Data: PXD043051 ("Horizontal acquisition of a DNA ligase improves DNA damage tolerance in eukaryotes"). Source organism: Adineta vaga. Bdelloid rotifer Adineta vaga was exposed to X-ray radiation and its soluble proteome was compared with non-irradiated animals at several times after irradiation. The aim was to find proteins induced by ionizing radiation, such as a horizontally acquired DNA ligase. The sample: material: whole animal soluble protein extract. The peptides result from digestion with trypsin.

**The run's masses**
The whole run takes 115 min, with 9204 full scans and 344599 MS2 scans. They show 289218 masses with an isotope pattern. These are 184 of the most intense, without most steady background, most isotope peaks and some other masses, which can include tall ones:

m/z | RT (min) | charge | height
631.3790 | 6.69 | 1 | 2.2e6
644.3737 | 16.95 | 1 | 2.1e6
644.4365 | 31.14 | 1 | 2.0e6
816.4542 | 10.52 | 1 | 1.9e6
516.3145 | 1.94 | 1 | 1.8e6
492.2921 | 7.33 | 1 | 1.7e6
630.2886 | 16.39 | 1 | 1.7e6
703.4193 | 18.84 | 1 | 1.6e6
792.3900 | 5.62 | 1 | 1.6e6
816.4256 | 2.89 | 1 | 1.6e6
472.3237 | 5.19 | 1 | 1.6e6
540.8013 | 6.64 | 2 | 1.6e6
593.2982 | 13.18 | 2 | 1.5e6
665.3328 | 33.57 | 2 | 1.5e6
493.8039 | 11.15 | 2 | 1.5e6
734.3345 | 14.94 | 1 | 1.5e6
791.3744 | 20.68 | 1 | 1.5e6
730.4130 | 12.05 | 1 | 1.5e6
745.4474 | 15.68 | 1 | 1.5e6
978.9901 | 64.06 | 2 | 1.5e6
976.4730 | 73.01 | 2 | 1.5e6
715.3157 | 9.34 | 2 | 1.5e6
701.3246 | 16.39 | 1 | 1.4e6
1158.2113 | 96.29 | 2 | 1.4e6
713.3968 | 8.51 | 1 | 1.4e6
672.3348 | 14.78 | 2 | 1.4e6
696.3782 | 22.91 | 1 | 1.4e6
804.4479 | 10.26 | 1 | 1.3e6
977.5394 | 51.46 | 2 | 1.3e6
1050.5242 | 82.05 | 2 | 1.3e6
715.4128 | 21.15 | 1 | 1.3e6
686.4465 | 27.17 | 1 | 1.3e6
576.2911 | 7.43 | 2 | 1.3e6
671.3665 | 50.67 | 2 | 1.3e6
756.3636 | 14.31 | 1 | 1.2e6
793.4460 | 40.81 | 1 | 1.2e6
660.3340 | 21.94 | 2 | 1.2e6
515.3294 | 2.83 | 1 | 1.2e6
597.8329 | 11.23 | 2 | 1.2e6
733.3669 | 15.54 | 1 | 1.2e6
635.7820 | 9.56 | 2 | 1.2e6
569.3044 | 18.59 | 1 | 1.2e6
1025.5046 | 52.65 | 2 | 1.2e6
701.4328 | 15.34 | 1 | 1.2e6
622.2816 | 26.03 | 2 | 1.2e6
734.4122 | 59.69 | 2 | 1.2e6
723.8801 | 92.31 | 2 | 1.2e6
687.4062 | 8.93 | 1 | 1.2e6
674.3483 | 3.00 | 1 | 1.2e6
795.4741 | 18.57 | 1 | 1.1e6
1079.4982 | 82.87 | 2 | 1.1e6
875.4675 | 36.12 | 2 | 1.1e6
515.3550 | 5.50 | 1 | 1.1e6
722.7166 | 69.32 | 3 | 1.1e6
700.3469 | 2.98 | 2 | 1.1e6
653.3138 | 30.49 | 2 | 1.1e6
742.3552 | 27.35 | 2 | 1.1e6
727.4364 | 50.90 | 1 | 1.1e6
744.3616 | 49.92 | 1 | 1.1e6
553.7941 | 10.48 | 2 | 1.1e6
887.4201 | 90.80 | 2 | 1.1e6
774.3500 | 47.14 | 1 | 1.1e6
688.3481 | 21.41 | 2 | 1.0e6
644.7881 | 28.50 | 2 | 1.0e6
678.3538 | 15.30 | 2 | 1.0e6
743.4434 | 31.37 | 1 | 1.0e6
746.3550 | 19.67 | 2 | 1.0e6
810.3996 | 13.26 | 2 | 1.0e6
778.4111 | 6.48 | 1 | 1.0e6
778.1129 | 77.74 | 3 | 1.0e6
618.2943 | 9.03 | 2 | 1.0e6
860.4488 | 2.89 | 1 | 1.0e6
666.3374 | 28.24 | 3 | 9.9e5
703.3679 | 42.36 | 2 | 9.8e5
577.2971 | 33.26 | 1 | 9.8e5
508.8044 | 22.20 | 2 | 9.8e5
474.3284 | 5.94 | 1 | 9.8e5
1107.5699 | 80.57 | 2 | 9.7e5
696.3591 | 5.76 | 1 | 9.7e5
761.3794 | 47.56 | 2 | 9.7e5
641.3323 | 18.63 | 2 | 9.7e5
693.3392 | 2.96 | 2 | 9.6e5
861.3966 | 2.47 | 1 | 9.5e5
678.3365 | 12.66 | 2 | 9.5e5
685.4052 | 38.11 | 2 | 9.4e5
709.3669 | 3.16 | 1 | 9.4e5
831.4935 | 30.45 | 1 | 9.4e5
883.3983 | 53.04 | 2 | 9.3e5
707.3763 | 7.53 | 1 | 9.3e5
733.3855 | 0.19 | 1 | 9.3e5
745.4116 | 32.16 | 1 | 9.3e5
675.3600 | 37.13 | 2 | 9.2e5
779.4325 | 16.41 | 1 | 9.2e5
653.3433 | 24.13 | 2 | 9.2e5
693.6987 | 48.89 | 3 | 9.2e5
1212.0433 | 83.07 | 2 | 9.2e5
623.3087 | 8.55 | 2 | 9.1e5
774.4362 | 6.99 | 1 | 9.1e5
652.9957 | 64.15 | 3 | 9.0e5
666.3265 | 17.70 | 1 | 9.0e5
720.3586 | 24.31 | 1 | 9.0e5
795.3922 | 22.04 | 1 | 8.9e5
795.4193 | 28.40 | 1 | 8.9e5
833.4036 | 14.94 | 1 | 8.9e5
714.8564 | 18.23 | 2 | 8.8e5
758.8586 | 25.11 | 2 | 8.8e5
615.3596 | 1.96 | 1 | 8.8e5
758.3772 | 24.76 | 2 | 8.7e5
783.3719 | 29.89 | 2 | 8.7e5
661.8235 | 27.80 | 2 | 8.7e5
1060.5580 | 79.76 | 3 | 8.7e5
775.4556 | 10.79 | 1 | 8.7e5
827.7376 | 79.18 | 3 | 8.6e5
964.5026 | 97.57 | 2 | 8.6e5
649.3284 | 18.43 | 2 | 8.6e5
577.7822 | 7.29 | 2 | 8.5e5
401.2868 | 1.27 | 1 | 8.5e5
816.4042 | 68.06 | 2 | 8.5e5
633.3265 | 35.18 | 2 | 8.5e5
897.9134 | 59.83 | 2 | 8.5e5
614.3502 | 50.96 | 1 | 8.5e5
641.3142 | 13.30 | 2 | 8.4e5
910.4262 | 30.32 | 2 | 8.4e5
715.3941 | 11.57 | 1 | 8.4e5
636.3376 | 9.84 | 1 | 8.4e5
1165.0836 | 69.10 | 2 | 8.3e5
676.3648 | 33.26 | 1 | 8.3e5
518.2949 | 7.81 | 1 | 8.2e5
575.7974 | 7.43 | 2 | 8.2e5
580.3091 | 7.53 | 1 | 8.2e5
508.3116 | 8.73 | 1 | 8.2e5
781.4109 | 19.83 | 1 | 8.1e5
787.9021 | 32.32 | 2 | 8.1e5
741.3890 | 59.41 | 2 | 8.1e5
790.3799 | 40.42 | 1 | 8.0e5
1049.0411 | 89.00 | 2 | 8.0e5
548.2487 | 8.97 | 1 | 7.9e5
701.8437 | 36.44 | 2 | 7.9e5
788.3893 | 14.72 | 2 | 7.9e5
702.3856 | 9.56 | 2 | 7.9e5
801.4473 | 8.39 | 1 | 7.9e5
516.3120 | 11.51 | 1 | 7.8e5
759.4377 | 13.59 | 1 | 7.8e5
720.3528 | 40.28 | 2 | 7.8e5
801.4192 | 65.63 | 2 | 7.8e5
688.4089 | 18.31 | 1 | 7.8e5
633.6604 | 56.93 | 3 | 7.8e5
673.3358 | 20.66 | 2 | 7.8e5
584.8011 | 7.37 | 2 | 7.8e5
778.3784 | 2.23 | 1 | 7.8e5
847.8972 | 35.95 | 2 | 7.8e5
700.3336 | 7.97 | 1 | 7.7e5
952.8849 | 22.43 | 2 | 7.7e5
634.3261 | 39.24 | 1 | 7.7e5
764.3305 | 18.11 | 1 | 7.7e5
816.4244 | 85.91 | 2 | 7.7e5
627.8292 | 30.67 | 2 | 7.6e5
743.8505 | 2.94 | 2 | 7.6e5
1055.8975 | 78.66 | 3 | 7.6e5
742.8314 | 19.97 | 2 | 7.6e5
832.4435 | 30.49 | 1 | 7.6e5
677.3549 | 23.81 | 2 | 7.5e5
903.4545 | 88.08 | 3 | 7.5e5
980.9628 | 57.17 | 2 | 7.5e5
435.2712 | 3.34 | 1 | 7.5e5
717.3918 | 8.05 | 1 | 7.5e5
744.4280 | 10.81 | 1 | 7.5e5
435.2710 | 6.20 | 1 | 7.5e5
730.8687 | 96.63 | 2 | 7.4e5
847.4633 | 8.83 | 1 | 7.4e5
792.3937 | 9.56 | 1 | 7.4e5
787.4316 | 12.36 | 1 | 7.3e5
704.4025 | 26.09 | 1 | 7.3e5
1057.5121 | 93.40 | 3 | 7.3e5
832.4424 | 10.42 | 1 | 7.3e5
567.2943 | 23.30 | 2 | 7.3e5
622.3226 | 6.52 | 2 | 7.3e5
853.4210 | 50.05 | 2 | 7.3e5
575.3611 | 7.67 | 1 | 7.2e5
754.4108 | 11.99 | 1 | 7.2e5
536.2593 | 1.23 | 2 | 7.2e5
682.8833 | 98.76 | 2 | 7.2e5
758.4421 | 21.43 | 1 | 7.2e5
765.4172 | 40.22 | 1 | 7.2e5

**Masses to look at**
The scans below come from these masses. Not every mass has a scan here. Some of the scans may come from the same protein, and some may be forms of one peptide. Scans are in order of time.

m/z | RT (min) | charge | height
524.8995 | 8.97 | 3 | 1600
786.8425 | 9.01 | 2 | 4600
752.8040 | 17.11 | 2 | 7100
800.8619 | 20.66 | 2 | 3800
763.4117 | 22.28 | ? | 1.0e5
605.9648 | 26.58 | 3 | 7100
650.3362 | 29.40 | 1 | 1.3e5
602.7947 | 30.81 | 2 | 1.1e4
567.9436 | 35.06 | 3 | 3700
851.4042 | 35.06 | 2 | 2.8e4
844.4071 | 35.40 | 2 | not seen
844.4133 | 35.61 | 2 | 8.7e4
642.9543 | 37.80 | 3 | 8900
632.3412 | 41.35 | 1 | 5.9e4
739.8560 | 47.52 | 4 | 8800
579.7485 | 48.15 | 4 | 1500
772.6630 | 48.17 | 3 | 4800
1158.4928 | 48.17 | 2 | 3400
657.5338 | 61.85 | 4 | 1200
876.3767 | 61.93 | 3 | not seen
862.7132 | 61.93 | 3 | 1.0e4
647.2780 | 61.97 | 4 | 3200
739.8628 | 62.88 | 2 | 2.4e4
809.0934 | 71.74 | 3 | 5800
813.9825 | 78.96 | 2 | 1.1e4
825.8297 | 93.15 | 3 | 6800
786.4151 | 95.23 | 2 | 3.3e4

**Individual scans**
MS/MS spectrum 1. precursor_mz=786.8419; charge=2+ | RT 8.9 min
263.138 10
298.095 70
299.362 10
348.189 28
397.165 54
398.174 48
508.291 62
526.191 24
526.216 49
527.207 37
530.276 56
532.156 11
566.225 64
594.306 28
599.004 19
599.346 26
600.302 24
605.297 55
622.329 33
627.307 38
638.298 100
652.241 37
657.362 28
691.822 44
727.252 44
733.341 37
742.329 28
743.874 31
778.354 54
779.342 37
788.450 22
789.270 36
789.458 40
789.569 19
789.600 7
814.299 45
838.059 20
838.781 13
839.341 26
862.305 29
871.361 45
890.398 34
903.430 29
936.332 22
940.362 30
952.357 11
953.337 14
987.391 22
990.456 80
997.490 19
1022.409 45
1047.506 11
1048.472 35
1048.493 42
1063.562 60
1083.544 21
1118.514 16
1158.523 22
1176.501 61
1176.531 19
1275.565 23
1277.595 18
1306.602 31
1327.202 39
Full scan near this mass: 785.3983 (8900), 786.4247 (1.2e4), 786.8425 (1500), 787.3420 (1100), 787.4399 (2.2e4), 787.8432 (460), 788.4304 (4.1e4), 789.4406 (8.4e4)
Peak assignments: 508.291: y4; 622.329: y5; 990.456: y8; 1176.531: y10; 1275.565: y11; 638.298: y11²⁺; 298.095: b2; 397.165: b3; 526.216: b4; 814.299: b7; 605.297: y5-NH3; 1158.523: y10-H2O
Hits:
1. C[Carbamidomethyl]HVEGC[Carbamidomethyl]AHNYVAR (confidence 0.98)

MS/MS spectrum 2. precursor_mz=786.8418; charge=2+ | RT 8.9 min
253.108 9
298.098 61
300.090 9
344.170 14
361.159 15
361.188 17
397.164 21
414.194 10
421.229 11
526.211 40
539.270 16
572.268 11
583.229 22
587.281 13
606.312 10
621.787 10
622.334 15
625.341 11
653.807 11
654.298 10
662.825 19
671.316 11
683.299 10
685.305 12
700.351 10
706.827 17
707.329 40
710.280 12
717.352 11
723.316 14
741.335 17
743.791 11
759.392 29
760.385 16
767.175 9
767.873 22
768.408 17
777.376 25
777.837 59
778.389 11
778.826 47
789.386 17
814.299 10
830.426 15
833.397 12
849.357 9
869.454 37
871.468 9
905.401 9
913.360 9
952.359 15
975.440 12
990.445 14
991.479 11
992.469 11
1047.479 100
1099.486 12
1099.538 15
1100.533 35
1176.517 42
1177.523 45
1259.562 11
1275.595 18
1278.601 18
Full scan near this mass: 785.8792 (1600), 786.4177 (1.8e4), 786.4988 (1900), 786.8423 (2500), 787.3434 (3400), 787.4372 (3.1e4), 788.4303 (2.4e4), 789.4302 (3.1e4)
The same precursor as scan 1 and at about the same time. Shared peaks include that scan's b2, b3, b4, b7, y5, y8 and y10.
Peak assignments: 622.334: y5; 759.392: y6; 830.426: y7; 990.445: y8; 1047.479: y9; 1176.517: y10; 1275.595: y11; 706.827: y12²⁺; 298.098: b2; 397.164: b3; 526.211: b4; 583.229: b5; 814.299: b7; 777.837: parent-H2O²⁺; 1177.523: y10 iso1
Hits:
1. C[Carbamidomethyl]HVEGC[Carbamidomethyl]AHNYVAR (confidence 0.99)

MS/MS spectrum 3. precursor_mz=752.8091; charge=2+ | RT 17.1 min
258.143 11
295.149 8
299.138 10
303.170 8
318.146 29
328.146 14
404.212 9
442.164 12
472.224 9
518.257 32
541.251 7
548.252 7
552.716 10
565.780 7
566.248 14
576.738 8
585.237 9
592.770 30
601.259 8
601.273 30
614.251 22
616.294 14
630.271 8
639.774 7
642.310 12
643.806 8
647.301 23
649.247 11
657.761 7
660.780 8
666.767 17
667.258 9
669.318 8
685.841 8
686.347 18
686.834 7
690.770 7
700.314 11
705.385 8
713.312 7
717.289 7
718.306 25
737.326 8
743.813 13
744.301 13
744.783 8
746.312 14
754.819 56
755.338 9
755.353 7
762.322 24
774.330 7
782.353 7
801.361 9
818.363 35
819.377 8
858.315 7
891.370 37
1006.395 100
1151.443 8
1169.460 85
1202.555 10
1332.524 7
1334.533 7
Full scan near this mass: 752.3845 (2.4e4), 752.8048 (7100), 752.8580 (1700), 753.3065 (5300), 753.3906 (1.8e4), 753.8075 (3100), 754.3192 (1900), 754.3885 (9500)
Peak assignments: 404.212: y3; 518.257: y4; 647.301: y5; 762.322: y6; 891.370: y7; 1006.395: y8; 1169.460: y9; 585.237: y9²⁺; 1332.524: y10; 666.767: y10²⁺; 717.289: y11²⁺; 614.251: b5; 858.315: b7; 258.143: y2-H2O; 630.271: y5-NH3; 1151.443: y9-H2O; 657.761: y10-H2O²⁺; 318.146: b3-H2O; 744.301: parent-NH3²⁺; 442.164: int. YYD
Hits:
1. ATYYDEDENQEK (confidence 0.99)

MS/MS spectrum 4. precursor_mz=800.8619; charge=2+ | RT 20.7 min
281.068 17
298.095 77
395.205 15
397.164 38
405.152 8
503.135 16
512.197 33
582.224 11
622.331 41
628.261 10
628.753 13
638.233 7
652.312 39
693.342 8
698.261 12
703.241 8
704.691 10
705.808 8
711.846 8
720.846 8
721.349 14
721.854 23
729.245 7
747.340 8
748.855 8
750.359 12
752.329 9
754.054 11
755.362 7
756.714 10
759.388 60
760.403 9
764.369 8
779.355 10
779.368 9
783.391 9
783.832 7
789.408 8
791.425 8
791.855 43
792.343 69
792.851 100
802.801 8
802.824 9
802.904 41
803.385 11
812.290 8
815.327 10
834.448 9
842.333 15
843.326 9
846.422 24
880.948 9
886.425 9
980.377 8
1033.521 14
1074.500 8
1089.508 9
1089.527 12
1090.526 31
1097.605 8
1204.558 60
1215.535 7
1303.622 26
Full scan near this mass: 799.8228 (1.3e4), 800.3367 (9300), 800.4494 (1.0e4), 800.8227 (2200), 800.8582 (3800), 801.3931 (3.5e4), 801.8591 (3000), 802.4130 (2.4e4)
Peak assignments: 622.331: y5; 759.388: y6; 1089.527: y9; 1204.558: y10; 1303.622: y11; 652.312: y11²⁺; 720.846: y12²⁺; 298.095: b2; 397.164: b3; 512.197: b4; 729.245: b6; 842.333: b7; 628.753: b10²⁺; 711.846: y12-H2O²⁺; 791.855: parent-H2O²⁺; 792.343: parent-NH3²⁺; 721.349: y12²⁺ iso1; 721.854: y12²⁺ iso2; 792.851: parent-NH3²⁺ iso1
Hits:
1. C[Carbamidomethyl]HVDGC[Carbamidomethyl]IHNYVAR (confidence 0.99)

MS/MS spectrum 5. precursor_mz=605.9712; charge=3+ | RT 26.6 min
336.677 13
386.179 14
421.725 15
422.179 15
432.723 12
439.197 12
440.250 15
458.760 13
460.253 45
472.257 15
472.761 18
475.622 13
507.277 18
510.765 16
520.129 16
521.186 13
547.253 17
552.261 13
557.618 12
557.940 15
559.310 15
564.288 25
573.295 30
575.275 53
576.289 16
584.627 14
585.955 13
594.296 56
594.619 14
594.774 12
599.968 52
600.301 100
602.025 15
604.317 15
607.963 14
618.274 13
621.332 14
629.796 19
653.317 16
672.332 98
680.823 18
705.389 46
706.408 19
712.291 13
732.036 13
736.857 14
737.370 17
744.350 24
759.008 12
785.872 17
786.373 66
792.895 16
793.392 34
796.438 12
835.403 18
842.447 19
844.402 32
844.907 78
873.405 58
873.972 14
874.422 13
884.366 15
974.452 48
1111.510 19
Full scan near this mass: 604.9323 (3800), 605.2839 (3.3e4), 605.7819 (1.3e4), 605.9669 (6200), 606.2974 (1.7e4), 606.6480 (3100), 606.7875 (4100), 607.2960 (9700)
Peak assignments: 460.253: y4; 575.275: y5; 672.332: y6; 786.373: y7; 873.405: y8; 974.452: y9; 1111.510: y10; 629.796: y11²⁺; 736.857: y13²⁺; 844.402: y15²⁺; 705.389: b6; 842.447: b7; 421.725: b7²⁺; 472.257: b8²⁺; 792.895: b14²⁺; 547.253: y10-H2O²⁺; 835.403: y15-H2O²⁺; 440.250: b4-NH3; 564.288: b10-NH3²⁺; 599.968: parent-H2O³⁺; 600.301: parent-NH3³⁺; 386.179: int. TFH
Hits:
1. KTNITFHTSNPDLDGR (confidence 0.99)

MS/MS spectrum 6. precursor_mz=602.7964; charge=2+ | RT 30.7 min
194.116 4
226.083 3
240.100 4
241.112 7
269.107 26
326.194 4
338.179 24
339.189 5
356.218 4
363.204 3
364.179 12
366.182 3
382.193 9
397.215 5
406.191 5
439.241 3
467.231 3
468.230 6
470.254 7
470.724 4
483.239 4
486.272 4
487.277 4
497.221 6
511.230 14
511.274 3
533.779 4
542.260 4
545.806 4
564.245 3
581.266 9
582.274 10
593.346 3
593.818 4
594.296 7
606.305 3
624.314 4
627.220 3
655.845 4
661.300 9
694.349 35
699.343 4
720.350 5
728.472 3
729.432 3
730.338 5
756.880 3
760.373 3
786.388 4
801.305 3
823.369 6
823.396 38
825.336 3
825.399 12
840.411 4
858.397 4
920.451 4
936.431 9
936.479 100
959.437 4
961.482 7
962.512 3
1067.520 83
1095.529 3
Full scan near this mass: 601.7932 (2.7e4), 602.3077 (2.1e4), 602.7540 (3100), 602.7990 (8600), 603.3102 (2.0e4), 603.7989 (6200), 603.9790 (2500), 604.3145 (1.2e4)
Peak assignments: 338.179: y2; 467.231: y3; 581.266: y4; 694.349: y5; 823.396: y6; 936.479: y7; 1067.520: y8; 269.107: b2; 382.193: b3; 511.230: b4; 624.314: b5; 564.245: y4-NH3; 364.179: b3-H2O; 606.305: b5-H2O; 720.350: b6-H2O; 241.112: a2; 483.239: a4; 356.218: int. LEI
Hits:
1. HMLEINEYR (confidence 0.99)

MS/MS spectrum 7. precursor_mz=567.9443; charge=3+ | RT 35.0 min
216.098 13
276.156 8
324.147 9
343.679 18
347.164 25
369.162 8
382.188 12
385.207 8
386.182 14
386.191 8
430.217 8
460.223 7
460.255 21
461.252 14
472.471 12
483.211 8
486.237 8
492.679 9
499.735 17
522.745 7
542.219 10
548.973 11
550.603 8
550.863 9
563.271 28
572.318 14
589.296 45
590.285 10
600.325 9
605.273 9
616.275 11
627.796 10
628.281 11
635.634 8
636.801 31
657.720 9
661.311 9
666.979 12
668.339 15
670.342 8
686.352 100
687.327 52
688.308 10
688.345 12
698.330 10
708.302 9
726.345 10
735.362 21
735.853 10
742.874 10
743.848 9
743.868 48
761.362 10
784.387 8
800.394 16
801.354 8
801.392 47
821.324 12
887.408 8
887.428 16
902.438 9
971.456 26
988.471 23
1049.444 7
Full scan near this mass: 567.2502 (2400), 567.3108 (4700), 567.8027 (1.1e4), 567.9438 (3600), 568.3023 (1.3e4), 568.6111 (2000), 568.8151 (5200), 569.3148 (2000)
Peak assignments: 347.164: y3; 460.255: y4; 589.296: y5; 686.352: y6; 343.679: y6²⁺; 800.394: y7; 887.428: y8; 988.471: y9; 563.271: y10²⁺; 636.801: y11²⁺; 687.327: y12²⁺; 743.868: y13²⁺; 216.098: b2; 902.438: b8; 735.853: b13²⁺; 668.339: y6-H2O; 971.456: y9-NH3; 627.796: y11-H2O²⁺; 628.281: y11-NH3²⁺; 735.362: y13-NH3²⁺; 499.735: b9-H2O²⁺; 386.182: int. TFH
Hits:
1. TNITFHTSNPEIDGR (confidence 0.99)

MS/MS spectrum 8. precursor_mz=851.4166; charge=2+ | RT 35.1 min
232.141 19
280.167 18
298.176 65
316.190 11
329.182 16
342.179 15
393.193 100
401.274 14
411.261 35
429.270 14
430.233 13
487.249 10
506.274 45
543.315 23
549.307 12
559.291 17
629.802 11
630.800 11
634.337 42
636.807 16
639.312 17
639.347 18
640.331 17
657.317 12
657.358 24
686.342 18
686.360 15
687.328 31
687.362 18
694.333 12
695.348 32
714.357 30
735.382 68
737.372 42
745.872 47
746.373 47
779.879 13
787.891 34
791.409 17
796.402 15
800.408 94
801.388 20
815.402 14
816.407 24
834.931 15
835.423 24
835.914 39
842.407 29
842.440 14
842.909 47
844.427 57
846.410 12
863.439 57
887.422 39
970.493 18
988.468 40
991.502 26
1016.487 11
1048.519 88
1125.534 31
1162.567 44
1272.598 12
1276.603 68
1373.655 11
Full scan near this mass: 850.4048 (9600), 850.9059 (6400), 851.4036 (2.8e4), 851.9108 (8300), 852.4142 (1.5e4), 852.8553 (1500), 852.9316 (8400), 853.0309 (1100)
Same neutral mass as scan 7, in a different charge state and at about the same time. Recurring here: scan 7's y6, y8, y9, y11²⁺ and y12²⁺.
Peak assignments: 232.141: y2; 686.342: y6; 887.422: y8; 988.468: y9; 1125.534: y10; 1272.598: y11; 636.807: y11²⁺; 1373.655: y12; 687.328: y12²⁺; 329.182: b3; 430.233: b4; 714.357: b6; 815.402: b7; 1016.487: b9; 559.291: b5-H2O; 686.360: a6; 842.407: parent-H2O²⁺; 842.909: parent-NH3²⁺
Hits:
1. TNITFHTSNPEIDGR (confidence 0.99)

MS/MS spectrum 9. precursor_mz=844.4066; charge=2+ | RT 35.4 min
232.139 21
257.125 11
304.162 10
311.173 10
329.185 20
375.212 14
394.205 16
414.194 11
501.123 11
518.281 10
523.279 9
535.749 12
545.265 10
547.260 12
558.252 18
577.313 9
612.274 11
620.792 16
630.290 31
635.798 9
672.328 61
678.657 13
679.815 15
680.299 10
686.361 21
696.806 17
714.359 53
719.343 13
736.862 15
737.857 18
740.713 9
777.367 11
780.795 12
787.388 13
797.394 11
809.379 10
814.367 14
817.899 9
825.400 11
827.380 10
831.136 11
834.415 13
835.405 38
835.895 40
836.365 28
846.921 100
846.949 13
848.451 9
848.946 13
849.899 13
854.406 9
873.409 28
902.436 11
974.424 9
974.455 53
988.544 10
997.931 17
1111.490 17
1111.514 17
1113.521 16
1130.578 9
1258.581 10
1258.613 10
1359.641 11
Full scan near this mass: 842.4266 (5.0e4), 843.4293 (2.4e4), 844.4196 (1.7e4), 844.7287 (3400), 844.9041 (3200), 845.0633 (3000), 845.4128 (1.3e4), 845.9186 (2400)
Compared with scan 5, this peptide measures about 128.09 Da lighter. Shared peaks include that scan's y6, y8, y9, y10 and y13²⁺. Shifted by that mass: that scan's b7 to 714.359 (b6 here).
Peak assignments: 232.139: y2; 672.328: y6; 873.409: y8; 974.455: y9; 1111.514: y10; 1258.581: y11; 1359.641: y12; 736.862: y13²⁺; 329.185: b3; 714.359: b6; 902.436: b8; 1113.521: b10; 558.252: y5-NH3; 547.260: y10-H2O²⁺; 620.792: y11-H2O²⁺; 311.173: b3-H2O; 797.394: b7-H2O; 686.361: a6; 835.405: parent-H2O²⁺; 835.895: parent-NH3²⁺
Hits:
1. TNITFHTSNPDLDGR (confidence 0.99)

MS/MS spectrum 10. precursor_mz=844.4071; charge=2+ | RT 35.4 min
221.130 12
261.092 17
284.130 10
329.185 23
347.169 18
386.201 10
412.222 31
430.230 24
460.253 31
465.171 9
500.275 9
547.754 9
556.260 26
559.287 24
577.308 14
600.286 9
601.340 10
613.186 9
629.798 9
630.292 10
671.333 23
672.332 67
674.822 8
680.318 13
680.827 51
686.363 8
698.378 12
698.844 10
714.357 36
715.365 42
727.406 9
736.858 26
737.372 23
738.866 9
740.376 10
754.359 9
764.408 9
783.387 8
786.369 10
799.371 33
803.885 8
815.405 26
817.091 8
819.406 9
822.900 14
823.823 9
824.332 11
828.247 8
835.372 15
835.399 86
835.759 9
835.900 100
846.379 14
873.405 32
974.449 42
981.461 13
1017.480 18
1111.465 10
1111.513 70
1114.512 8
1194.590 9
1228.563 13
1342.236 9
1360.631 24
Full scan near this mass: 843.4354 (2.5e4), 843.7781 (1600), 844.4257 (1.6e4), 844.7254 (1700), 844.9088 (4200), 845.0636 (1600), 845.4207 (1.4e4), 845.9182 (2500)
The same precursor as scan 9 and at about the same time. Recurring here: scan 9's b3, b6, y6, y8, y9, y10 and y13²⁺.
Peak assignments: 347.169: y3; 460.253: y4; 672.332: y6; 786.369: y7; 873.405: y8; 974.449: y9; 1111.513: y10; 556.260: y10²⁺; 629.798: y11²⁺; 680.318: y12²⁺; 736.858: y13²⁺; 329.185: b3; 430.230: b4; 577.308: b5; 714.357: b6; 815.405: b7; 1228.563: b11; 671.333: b12²⁺; 547.754: y10-NH3²⁺; 412.222: b4-H2O; 559.287: b5-H2O; 686.363: a6; 835.399: parent-H2O²⁺; 835.900: parent-NH3²⁺
Hits:
1. TNITFHTSNPDLDGR (confidence 0.99)

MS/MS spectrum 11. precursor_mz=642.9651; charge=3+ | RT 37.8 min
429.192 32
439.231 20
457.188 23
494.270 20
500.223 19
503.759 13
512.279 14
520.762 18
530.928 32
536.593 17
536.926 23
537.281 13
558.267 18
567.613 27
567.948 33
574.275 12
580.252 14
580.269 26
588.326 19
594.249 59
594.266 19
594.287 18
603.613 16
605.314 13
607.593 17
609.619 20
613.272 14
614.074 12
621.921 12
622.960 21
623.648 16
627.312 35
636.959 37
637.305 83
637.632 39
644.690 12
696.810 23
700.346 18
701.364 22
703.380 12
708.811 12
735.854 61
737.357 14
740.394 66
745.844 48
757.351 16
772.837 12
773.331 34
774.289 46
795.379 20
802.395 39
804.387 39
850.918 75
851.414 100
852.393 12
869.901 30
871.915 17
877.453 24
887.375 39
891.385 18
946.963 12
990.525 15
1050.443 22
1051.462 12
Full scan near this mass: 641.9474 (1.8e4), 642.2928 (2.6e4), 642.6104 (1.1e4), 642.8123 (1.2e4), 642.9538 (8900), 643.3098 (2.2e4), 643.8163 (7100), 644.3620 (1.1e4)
Peak assignments: 512.279: y4; 627.312: y5; 740.394: y6; 877.453: y7; 439.231: y7²⁺; 520.762: y8²⁺; 700.346: y11²⁺; 735.854: y12²⁺; 804.387: y13²⁺; 536.593: y13³⁺; 869.901: y14²⁺; 580.269: y14³⁺; 457.188: b4; 774.289: b7; 887.375: b8; 1050.443: b9; 594.249: b10²⁺; 772.837: b13²⁺; 494.270: y4-H2O; 795.379: y13-H2O²⁺; 429.192: a4; 636.959: parent-H2O³⁺; 536.926: y13³⁺ iso1
Hits:
1. TSMHADMIYHIDEVHK (confidence 0.99)

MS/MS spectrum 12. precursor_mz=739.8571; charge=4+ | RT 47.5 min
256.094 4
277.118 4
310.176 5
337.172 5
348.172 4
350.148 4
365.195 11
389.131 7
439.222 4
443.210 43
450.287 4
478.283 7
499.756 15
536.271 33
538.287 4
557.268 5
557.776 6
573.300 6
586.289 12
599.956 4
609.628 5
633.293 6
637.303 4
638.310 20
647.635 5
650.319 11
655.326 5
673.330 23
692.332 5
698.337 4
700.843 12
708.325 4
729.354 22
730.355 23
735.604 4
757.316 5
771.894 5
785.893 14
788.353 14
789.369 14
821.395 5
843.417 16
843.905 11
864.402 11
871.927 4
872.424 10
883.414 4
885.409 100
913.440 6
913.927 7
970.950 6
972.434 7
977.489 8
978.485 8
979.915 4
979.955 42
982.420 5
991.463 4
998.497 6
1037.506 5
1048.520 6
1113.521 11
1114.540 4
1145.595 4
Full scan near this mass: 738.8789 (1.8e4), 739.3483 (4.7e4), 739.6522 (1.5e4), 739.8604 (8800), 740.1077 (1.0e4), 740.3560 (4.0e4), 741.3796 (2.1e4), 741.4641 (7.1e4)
Peak assignments: 310.176: y2; 439.222: y3; 536.271: y4; 673.330: y5; 337.172: y5²⁺; 788.353: y6; 885.409: y7; 443.210: y7²⁺; 998.497: y8; 499.756: y8²⁺; 1113.521: y9; 557.268: y9²⁺; 698.337: y19³⁺; 365.195: b3; 478.283: b4; 638.310: b5; 864.402: b7; 977.489: b8; 1114.540: b9; 557.776: b9²⁺; 586.289: b10²⁺; 650.319: b11²⁺; 700.843: b12²⁺; 729.354: b13²⁺; 785.893: b14²⁺; 843.417: b15²⁺; 871.927: b16²⁺; 979.955: b18²⁺; 655.326: y5-H2O; 348.172: b3-NH3; 692.332: b12-NH3²⁺; 913.440: b17-H2O²⁺; 913.927: b17-NH3²⁺; 970.950: b18-H2O²⁺; 735.604: parent-NH3⁴⁺; 350.148: int. PDH; 389.131: int. DGTD; 978.485: b8 iso1
Hits:
1. HVQIC[Carbamidomethyl]PEIHGQTGLDGTDIPDHPEYK (confidence 0.99)

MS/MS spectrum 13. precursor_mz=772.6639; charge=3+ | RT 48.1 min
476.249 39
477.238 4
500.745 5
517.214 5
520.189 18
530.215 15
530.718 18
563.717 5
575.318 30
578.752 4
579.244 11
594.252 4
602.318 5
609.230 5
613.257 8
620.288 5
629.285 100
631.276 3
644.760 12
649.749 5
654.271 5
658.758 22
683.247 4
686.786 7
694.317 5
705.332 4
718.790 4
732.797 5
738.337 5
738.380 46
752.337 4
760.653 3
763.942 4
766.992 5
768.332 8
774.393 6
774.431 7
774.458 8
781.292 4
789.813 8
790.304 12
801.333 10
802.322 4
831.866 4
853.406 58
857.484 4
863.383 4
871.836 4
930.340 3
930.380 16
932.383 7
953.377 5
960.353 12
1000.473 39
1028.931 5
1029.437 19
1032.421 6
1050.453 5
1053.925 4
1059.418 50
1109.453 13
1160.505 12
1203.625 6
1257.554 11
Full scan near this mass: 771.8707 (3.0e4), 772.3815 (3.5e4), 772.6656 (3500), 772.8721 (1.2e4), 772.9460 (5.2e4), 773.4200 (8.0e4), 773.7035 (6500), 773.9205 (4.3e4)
Peak assignments: 476.249: y5; 575.318: y6; 738.380: y7; 853.406: y8; 1000.473: y9; 500.745: y9²⁺; 1160.505: y10; 1257.554: y11; 629.285: y11²⁺; 831.866: y14²⁺; 1028.931: y17²⁺; 517.214: b4; 654.271: b5; 801.333: b6; 930.380: b7; 1059.418: b8; 530.215: b8²⁺; 658.758: b10²⁺; 789.813: b12²⁺; 620.288: y11-H2O²⁺; 649.749: b10-H2O²⁺; 781.292: b12-NH3²⁺; 766.992: parent-NH3³⁺; 520.189: int. PC[Carbamidomethyl]FD; 683.247: int. PC[Carbamidomethyl]FDY; 530.718: b8²⁺ iso1
Hits:
1. VC[Carbamidomethyl]EQHFEEPC[Carbamidomethyl]FDYVGNGTK (confidence 0.99)

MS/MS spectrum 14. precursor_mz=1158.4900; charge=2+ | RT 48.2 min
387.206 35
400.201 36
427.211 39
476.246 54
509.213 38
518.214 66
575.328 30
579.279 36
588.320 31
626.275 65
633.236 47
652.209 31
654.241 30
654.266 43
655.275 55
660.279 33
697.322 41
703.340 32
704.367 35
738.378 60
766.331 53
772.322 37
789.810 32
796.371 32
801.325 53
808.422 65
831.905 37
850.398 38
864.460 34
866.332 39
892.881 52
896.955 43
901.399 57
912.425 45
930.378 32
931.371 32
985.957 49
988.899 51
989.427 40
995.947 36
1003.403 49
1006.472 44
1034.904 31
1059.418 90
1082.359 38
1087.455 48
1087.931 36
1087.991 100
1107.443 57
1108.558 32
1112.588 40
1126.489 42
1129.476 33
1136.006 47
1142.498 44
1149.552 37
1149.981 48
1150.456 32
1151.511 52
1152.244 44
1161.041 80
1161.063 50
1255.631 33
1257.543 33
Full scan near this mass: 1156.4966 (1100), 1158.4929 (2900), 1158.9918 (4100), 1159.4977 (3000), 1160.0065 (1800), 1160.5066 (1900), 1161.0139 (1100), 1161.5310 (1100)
The same neutral mass as scan 13, in a different charge state and at about the same time. Recurring here: scan 13's b5, b7, b8, b12²⁺, y5 and y7.
Peak assignments: 476.246: y5; 738.378: y7; 654.266: b5; 930.378: b7; 1059.418: b8; 789.810: b12²⁺; 1034.904: b17²⁺; 1142.498: y10-H2O; 626.275: a5; 1149.981: parent-NH3²⁺
Hits:
1. VC[Carbamidomethyl]EQHFEEPC[Carbamidomethyl]FDYVGNGTK (confidence 0.90)

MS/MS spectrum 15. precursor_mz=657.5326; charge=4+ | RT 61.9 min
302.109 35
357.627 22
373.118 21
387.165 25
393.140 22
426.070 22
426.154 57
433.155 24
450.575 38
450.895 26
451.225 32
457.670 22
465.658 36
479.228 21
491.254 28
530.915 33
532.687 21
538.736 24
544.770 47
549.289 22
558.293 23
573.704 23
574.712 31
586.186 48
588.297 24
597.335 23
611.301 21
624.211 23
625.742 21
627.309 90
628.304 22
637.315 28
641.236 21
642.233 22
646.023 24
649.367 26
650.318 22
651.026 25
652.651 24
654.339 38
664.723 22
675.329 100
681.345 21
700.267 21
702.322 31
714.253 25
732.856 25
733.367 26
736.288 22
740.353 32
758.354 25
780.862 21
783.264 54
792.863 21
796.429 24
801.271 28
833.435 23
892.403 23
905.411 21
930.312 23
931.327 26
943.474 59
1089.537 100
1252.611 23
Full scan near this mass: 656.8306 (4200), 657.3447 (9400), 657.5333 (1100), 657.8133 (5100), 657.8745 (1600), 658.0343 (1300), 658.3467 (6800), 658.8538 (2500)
Peak assignments: 627.309: y5; 758.354: y6; 1089.537: y9; 1252.611: y10; 675.329: y11²⁺; 426.154: b3; 586.186: b4; 714.253: b5; 357.627: b5²⁺; 801.271: b6; 930.312: b7; 465.658: b7²⁺; 740.353: y6-H2O; 905.411: y15-NH3²⁺; 783.264: b6-H2O; 573.704: b9-H2O²⁺
Hits:
1. C[Carbamidomethyl]AH[Carbamidomethyl]C[Carbamidomethyl]QSEFSNPYFLAMHIDDK (confidence 0.40)
2. [Carbamidomethyl]-C[Carbamidomethyl]AHC[Carbamidomethyl]QSEFSNPYFLAMHIDDK (confidence 0.35)
The site of the modification is ambiguous.

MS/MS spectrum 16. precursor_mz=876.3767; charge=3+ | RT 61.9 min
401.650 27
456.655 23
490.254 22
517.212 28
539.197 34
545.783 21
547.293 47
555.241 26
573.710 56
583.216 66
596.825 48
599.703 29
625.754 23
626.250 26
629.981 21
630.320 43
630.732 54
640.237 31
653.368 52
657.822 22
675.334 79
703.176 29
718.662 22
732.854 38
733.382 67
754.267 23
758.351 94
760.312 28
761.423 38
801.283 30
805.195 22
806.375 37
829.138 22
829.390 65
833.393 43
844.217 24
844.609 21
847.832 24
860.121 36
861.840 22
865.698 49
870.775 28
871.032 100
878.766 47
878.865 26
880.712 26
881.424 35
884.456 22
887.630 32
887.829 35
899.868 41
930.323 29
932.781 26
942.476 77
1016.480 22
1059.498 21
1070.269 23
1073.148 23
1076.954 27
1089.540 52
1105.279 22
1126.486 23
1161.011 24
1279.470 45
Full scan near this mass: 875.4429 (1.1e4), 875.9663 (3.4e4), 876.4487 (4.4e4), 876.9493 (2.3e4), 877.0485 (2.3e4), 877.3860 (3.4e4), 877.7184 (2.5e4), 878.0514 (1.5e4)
Peak assignments: 490.254: y4; 758.351: y6; 829.390: y7; 942.476: y8; 1089.540: y9; 675.334: y11²⁺; 801.283: b6; 930.323: b7; 539.197: b8²⁺; 899.868: b14²⁺; 456.655: b7-H2O²⁺; 573.710: b9-H2O²⁺; 630.732: b10-H2O²⁺
Hits:
1. C[Carbamidomethyl]AH[Carbamidomethyl]C[Carbamidomethyl]QSEFSNPYFLAMHIDDK (confidence 0.35)

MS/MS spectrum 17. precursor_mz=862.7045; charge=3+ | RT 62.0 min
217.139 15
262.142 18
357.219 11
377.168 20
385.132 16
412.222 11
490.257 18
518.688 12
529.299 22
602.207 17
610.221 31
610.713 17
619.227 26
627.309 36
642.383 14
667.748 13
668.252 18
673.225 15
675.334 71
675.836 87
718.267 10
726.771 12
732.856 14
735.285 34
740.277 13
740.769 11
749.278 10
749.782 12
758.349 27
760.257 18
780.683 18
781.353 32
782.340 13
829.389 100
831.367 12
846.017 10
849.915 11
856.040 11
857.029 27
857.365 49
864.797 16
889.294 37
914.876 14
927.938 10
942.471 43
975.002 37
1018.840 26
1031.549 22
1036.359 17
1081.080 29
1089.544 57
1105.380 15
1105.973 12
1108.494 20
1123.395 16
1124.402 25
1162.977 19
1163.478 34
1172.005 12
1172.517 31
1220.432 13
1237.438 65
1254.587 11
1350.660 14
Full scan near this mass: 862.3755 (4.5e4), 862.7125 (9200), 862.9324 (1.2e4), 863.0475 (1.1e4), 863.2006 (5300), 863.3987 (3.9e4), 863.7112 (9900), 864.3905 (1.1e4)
Peak assignments: 262.142: y2; 377.168: y3; 490.257: y4; 627.309: y5; 758.349: y6; 829.389: y7; 942.471: y8; 1089.544: y9; 675.334: y11²⁺; 385.132: b3; 673.225: b5; 760.257: b6; 889.294: b7; 1036.359: b8; 518.688: b8²⁺; 1123.395: b9; 1237.438: b10; 619.227: b10²⁺; 667.748: b11²⁺; 749.278: b12²⁺; 914.876: b15²⁺; 1162.977: b19²⁺; 1105.380: b9-H2O; 1220.432: b10-NH3; 610.221: b10-H2O²⁺; 610.713: b10-NH3²⁺; 740.277: b12-H2O²⁺; 740.769: b12-NH3²⁺; 857.029: parent-NH3³⁺; 668.252: b11²⁺ iso1; 675.836: y11²⁺ iso1; 749.782: b12²⁺ iso1; 857.365: parent-NH3³⁺ iso1; 1163.478: b19²⁺ iso1
Hits:
1. C[Carbamidomethyl]SHC[Carbamidomethyl]QSEFSNPYFLAMHIDDK (confidence 0.99)

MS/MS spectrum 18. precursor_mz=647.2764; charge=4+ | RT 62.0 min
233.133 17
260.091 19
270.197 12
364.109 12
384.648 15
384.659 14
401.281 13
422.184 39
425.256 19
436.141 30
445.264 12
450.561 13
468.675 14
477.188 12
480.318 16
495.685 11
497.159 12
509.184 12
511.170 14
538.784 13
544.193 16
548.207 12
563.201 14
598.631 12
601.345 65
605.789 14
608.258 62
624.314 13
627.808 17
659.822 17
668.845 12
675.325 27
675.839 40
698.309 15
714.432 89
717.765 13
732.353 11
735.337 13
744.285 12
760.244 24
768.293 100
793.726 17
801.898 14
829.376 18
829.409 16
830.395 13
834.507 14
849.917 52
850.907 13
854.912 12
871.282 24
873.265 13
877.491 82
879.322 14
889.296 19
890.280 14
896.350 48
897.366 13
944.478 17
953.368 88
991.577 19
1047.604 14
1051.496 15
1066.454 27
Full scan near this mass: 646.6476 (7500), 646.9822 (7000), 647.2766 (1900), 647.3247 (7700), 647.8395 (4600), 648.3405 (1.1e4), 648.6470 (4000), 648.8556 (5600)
The same neutral mass as scan 17, in a different charge state and at about the same time. Shared peaks include that scan's b6, b7, y7 and y11²⁺.
Peak assignments: 829.376: y7; 675.325: y11²⁺; 450.561: y11³⁺; 732.353: y12²⁺; 760.244: b6; 889.296: b7; 871.282: b7-H2O; 436.141: b7-H2O²⁺
Hits:
1. C[Carbamidomethyl]SHC[Carbamidomethyl]QSEFSNPYFLAMHIDDK (confidence 0.90)

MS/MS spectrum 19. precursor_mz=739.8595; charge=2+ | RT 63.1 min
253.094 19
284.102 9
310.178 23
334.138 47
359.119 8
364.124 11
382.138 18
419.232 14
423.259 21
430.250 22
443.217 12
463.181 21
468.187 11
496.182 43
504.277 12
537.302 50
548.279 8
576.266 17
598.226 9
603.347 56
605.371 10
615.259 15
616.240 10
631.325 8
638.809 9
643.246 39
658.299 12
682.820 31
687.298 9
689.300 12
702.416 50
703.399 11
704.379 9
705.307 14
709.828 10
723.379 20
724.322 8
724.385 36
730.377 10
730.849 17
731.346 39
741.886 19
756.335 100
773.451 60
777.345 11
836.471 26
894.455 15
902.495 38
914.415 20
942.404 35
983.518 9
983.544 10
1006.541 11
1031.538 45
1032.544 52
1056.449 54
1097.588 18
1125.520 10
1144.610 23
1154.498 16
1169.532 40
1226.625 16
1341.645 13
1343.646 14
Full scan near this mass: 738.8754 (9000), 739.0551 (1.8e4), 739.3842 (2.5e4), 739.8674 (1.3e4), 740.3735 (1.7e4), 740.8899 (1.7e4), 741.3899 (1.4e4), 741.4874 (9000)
Peak assignments: none
Hits: no confident match

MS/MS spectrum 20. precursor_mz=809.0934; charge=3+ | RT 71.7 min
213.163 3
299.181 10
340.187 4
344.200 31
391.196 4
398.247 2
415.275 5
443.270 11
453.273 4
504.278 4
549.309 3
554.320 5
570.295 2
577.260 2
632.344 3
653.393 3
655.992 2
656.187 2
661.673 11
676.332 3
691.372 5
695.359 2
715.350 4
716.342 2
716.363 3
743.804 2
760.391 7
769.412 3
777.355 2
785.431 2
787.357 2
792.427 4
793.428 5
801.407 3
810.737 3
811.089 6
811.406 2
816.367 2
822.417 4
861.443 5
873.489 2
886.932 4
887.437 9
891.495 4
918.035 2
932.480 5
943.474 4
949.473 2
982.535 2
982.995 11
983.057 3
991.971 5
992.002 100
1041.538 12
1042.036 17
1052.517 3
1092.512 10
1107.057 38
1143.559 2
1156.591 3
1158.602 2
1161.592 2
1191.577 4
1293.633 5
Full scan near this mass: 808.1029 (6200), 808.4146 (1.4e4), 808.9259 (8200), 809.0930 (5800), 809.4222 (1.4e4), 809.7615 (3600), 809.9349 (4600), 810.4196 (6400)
Peak assignments: 391.196: y3; 504.278: y4; 632.344: y5; 760.391: y6; 861.443: y7; 932.480: y8; 1092.512: y9; 1191.577: y10; 715.350: y12²⁺; 822.417: y14²⁺; 886.932: y15²⁺; 943.474: y16²⁺; 992.002: y17²⁺; 1041.538: y18²⁺; 1107.057: y19²⁺; 1156.591: y20²⁺; 213.163: b2; 344.200: b3; 443.270: b4; 982.995: y17-H2O²⁺; 415.275: a4; 340.187: int. PIE; 453.273: int. PIEL; 554.320: int. PIELT; 1042.036: y18²⁺ iso1
Hits:
1. LVMVPIELTHTVC[Carbamidomethyl]ATQQISER (confidence 0.99)

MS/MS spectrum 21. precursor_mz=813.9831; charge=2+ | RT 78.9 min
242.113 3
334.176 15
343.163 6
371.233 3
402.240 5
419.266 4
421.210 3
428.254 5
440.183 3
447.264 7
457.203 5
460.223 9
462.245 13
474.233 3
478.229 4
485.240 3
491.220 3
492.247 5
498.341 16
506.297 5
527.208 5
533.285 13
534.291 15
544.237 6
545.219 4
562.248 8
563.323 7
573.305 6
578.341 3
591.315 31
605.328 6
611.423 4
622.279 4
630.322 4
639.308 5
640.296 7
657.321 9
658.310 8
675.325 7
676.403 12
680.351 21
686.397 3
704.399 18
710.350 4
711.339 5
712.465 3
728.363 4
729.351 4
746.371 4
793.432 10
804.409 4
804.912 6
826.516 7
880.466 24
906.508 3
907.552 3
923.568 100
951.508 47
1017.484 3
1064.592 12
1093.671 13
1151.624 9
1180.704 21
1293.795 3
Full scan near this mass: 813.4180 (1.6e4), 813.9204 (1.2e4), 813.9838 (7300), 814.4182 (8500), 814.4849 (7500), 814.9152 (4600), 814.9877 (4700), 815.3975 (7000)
Peak assignments: 498.341: y4; 611.423: y5; 712.465: y6; 826.516: y7; 923.568: y8; 1093.671: y10; 1180.704: y11; 1293.795: y12; 334.176: b3; 447.264: b4; 534.291: b5; 591.315: b6; 704.399: b7; 573.305: b6-H2O; 686.397: b7-H2O; 419.266: a4; 506.297: a5; 563.323: a6; 676.403: a7; 421.210: int. YISG
Hits:
1. VAYISGLPNTIPIIR (confidence 0.99)
Looks chimeric with: ATSTNSIASIFAWTR (2+), giving 462.245: y3; 533.285: y4; 562.248: b6; 680.351: y5; 746.371: b8; 793.432: y6; 880.466: y7; 951.508: y8; 1064.592: y9; 1151.624: y10

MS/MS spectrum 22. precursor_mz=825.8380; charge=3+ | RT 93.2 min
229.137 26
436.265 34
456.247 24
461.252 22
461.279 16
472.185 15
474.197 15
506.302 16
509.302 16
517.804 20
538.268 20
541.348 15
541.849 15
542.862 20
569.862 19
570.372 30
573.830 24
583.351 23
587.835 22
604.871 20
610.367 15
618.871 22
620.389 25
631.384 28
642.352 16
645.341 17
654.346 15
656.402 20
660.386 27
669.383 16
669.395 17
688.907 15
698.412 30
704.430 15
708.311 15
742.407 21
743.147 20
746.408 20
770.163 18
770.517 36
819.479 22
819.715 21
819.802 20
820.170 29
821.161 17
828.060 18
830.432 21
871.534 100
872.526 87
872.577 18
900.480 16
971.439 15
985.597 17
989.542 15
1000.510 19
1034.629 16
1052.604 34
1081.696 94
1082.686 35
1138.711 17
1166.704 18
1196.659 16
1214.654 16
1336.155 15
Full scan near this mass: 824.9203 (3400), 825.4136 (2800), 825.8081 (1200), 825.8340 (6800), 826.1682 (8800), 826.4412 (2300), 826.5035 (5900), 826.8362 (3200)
Peak assignments: 770.517: y7; 1081.696: y10; 541.348: y10²⁺; 1138.711: y11; 569.862: y11²⁺; 620.389: y12²⁺; 642.352: b6; 1052.604: b10; 583.351: b11²⁺; 618.871: b12²⁺; 669.395: b13²⁺; 517.804: b10-H2O²⁺; 610.367: b12-NH3²⁺; 660.386: b13-H2O²⁺; 688.907: b14-H2O²⁺; 820.170: parent-NH3³⁺; 541.849: y10²⁺ iso1
Hits:
1. ITDVGRPVTLIATGPLTNVALLLK (confidence 0.90)

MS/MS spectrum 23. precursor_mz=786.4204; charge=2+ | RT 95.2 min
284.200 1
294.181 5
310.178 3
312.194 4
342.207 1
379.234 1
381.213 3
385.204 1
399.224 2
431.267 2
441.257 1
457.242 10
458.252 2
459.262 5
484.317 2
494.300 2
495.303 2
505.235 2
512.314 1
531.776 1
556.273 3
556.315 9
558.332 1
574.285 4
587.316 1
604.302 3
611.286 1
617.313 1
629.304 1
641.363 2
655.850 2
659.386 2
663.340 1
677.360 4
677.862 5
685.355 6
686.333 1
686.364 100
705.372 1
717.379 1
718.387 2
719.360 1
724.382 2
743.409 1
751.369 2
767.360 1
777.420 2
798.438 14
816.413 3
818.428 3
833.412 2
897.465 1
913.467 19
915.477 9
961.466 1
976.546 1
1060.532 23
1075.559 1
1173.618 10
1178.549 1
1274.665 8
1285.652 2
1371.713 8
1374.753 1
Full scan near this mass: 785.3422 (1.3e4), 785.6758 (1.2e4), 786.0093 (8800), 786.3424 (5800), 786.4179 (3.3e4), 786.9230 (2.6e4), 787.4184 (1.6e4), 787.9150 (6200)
Peak assignments: 310.178: y2; 457.242: y3; 556.315: y4; 685.355: y5; 798.438: y6; 913.467: y7; 1060.532: y8; 1173.618: y9; 587.316: y9²⁺; 1274.665: y10; 1371.713: y11; 686.364: y11²⁺; 399.224: b4; 512.314: b5; 659.386: b6; 677.360: y11-H2O²⁺; 677.862: y11-NH3²⁺; 381.213: b4-H2O; 494.300: b5-H2O; 641.363: b6-H2O; 777.420: parent-H2O²⁺; 294.181: int. LPT-H2O; 312.194: int. LPT; 459.262: int. PTLF; 574.285: int. PTLFD
Hits:
1. SLPTLFDLEVFYK (confidence 0.99)

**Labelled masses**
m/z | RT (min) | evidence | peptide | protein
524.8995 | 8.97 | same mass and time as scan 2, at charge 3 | C[Carbamidomethyl]HVEGC[Carbamidomethyl]AHNYVAR | a variant or close relative of THAP-type domain-containing protein (A0A813VZV4)
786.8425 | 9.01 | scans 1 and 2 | C[Carbamidomethyl]HVEGC[Carbamidomethyl]AHNYVAR | a variant or close relative of THAP-type domain-containing protein (A0A813VZV4)
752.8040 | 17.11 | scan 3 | ATYYDEDENQEK | a variant or close relative of THAP-type domain-containing protein (A0A813VZV4)
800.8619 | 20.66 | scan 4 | C[Carbamidomethyl]HVDGC[Carbamidomethyl]IHNYVAR | a variant or close relative of THAP-type domain-containing protein (A0A813VZV4)
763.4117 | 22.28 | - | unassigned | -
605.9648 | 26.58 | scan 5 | KTNITFHTSNPDLDGR | a variant or close relative of THAP-type domain-containing protein (A0A813VZV4)
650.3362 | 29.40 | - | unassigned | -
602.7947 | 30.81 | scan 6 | HMLEINEYR | a variant or close relative of THAP-type domain-containing protein (A0A813VZV4)
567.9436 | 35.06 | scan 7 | TNITFHTSNPEIDGR | THAP-type domain-containing protein (A0A813VZV4)
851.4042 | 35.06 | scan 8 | TNITFHTSNPEIDGR | THAP-type domain-containing protein (A0A813VZV4)
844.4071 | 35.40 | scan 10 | TNITFHTSNPDLDGR | a variant or close relative of THAP-type domain-containing protein (A0A813VZV4)
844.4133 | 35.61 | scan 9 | TNITFHTSNPDLDGR | a variant or close relative of THAP-type domain-containing protein (A0A813VZV4)
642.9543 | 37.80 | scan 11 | TSMHADMIYHIDEVHK | a variant or close relative of THAP-type domain-containing protein (A0A813VZV4)
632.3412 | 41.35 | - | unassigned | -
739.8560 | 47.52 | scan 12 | HVQIC[Carbamidomethyl]PEIHGQTGLDGTDIPDHPEYK | a variant or close relative of THAP-type domain-containing protein (A0A813VZV4)
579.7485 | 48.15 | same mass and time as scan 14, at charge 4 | VC[Carbamidomethyl]EQHFEEPC[Carbamidomethyl]FDYVGNGTK | a variant or close relative of THAP-type domain-containing protein (A0A813VZV4)
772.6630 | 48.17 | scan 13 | VC[Carbamidomethyl]EQHFEEPC[Carbamidomethyl]FDYVGNGTK | a variant or close relative of THAP-type domain-containing protein (A0A813VZV4)
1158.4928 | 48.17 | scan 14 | VC[Carbamidomethyl]EQHFEEPC[Carbamidomethyl]FDYVGNGTK | a variant or close relative of THAP-type domain-containing protein (A0A813VZV4)
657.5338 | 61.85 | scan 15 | C[Carbamidomethyl]AH[Carbamidomethyl]C[Carbamidomethyl]QSEFSNPYFLAMHIDDK (only a guess) | a variant or close relative of THAP-type domain-containing protein (A0A813VZV4), if the peptide is right
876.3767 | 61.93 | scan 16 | C[Carbamidomethyl]AH[Carbamidomethyl]C[Carbamidomethyl]QSEFSNPYFLAMHIDDK (only a guess) | a variant or close relative of THAP-type domain-containing protein (A0A813VZV4), if the peptide is right
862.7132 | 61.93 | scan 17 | C[Carbamidomethyl]SHC[Carbamidomethyl]QSEFSNPYFLAMHIDDK | a variant or close relative of THAP-type domain-containing protein (A0A813VZV4)
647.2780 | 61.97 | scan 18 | C[Carbamidomethyl]SHC[Carbamidomethyl]QSEFSNPYFLAMHIDDK | a variant or close relative of THAP-type domain-containing protein (A0A813VZV4)
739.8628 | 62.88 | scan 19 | unassigned | -
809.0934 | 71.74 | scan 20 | LVMVPIELTHTVC[Carbamidomethyl]ATQQISER | THAP-type domain-containing protein (A0A813VZV4)
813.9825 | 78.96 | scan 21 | VAYISGLPNTIPIIR | THAP-type domain-containing protein (A0A813VZV4)
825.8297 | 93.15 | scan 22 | ITDVGRPVTLIATGPLTNVALLLK | THAP-type domain-containing protein (A0A813VZV4)
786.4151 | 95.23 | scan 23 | SLPTLFDLEVFYK | THAP-type domain-containing protein (A0A813VZV4)

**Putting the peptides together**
- Scans 1, 2, 3, 4, 5, 6, 7, 8, 9, 10, 11, 12, 13, 14, 17, 18, 20, 21, 22 and 23: 15 peptides of THAP-type domain-containing protein (EDS130_LOCUS7170, A0A813VZV4, Adineta ricciae) or of its close relatives. Scans 15 and 16 may belong here too.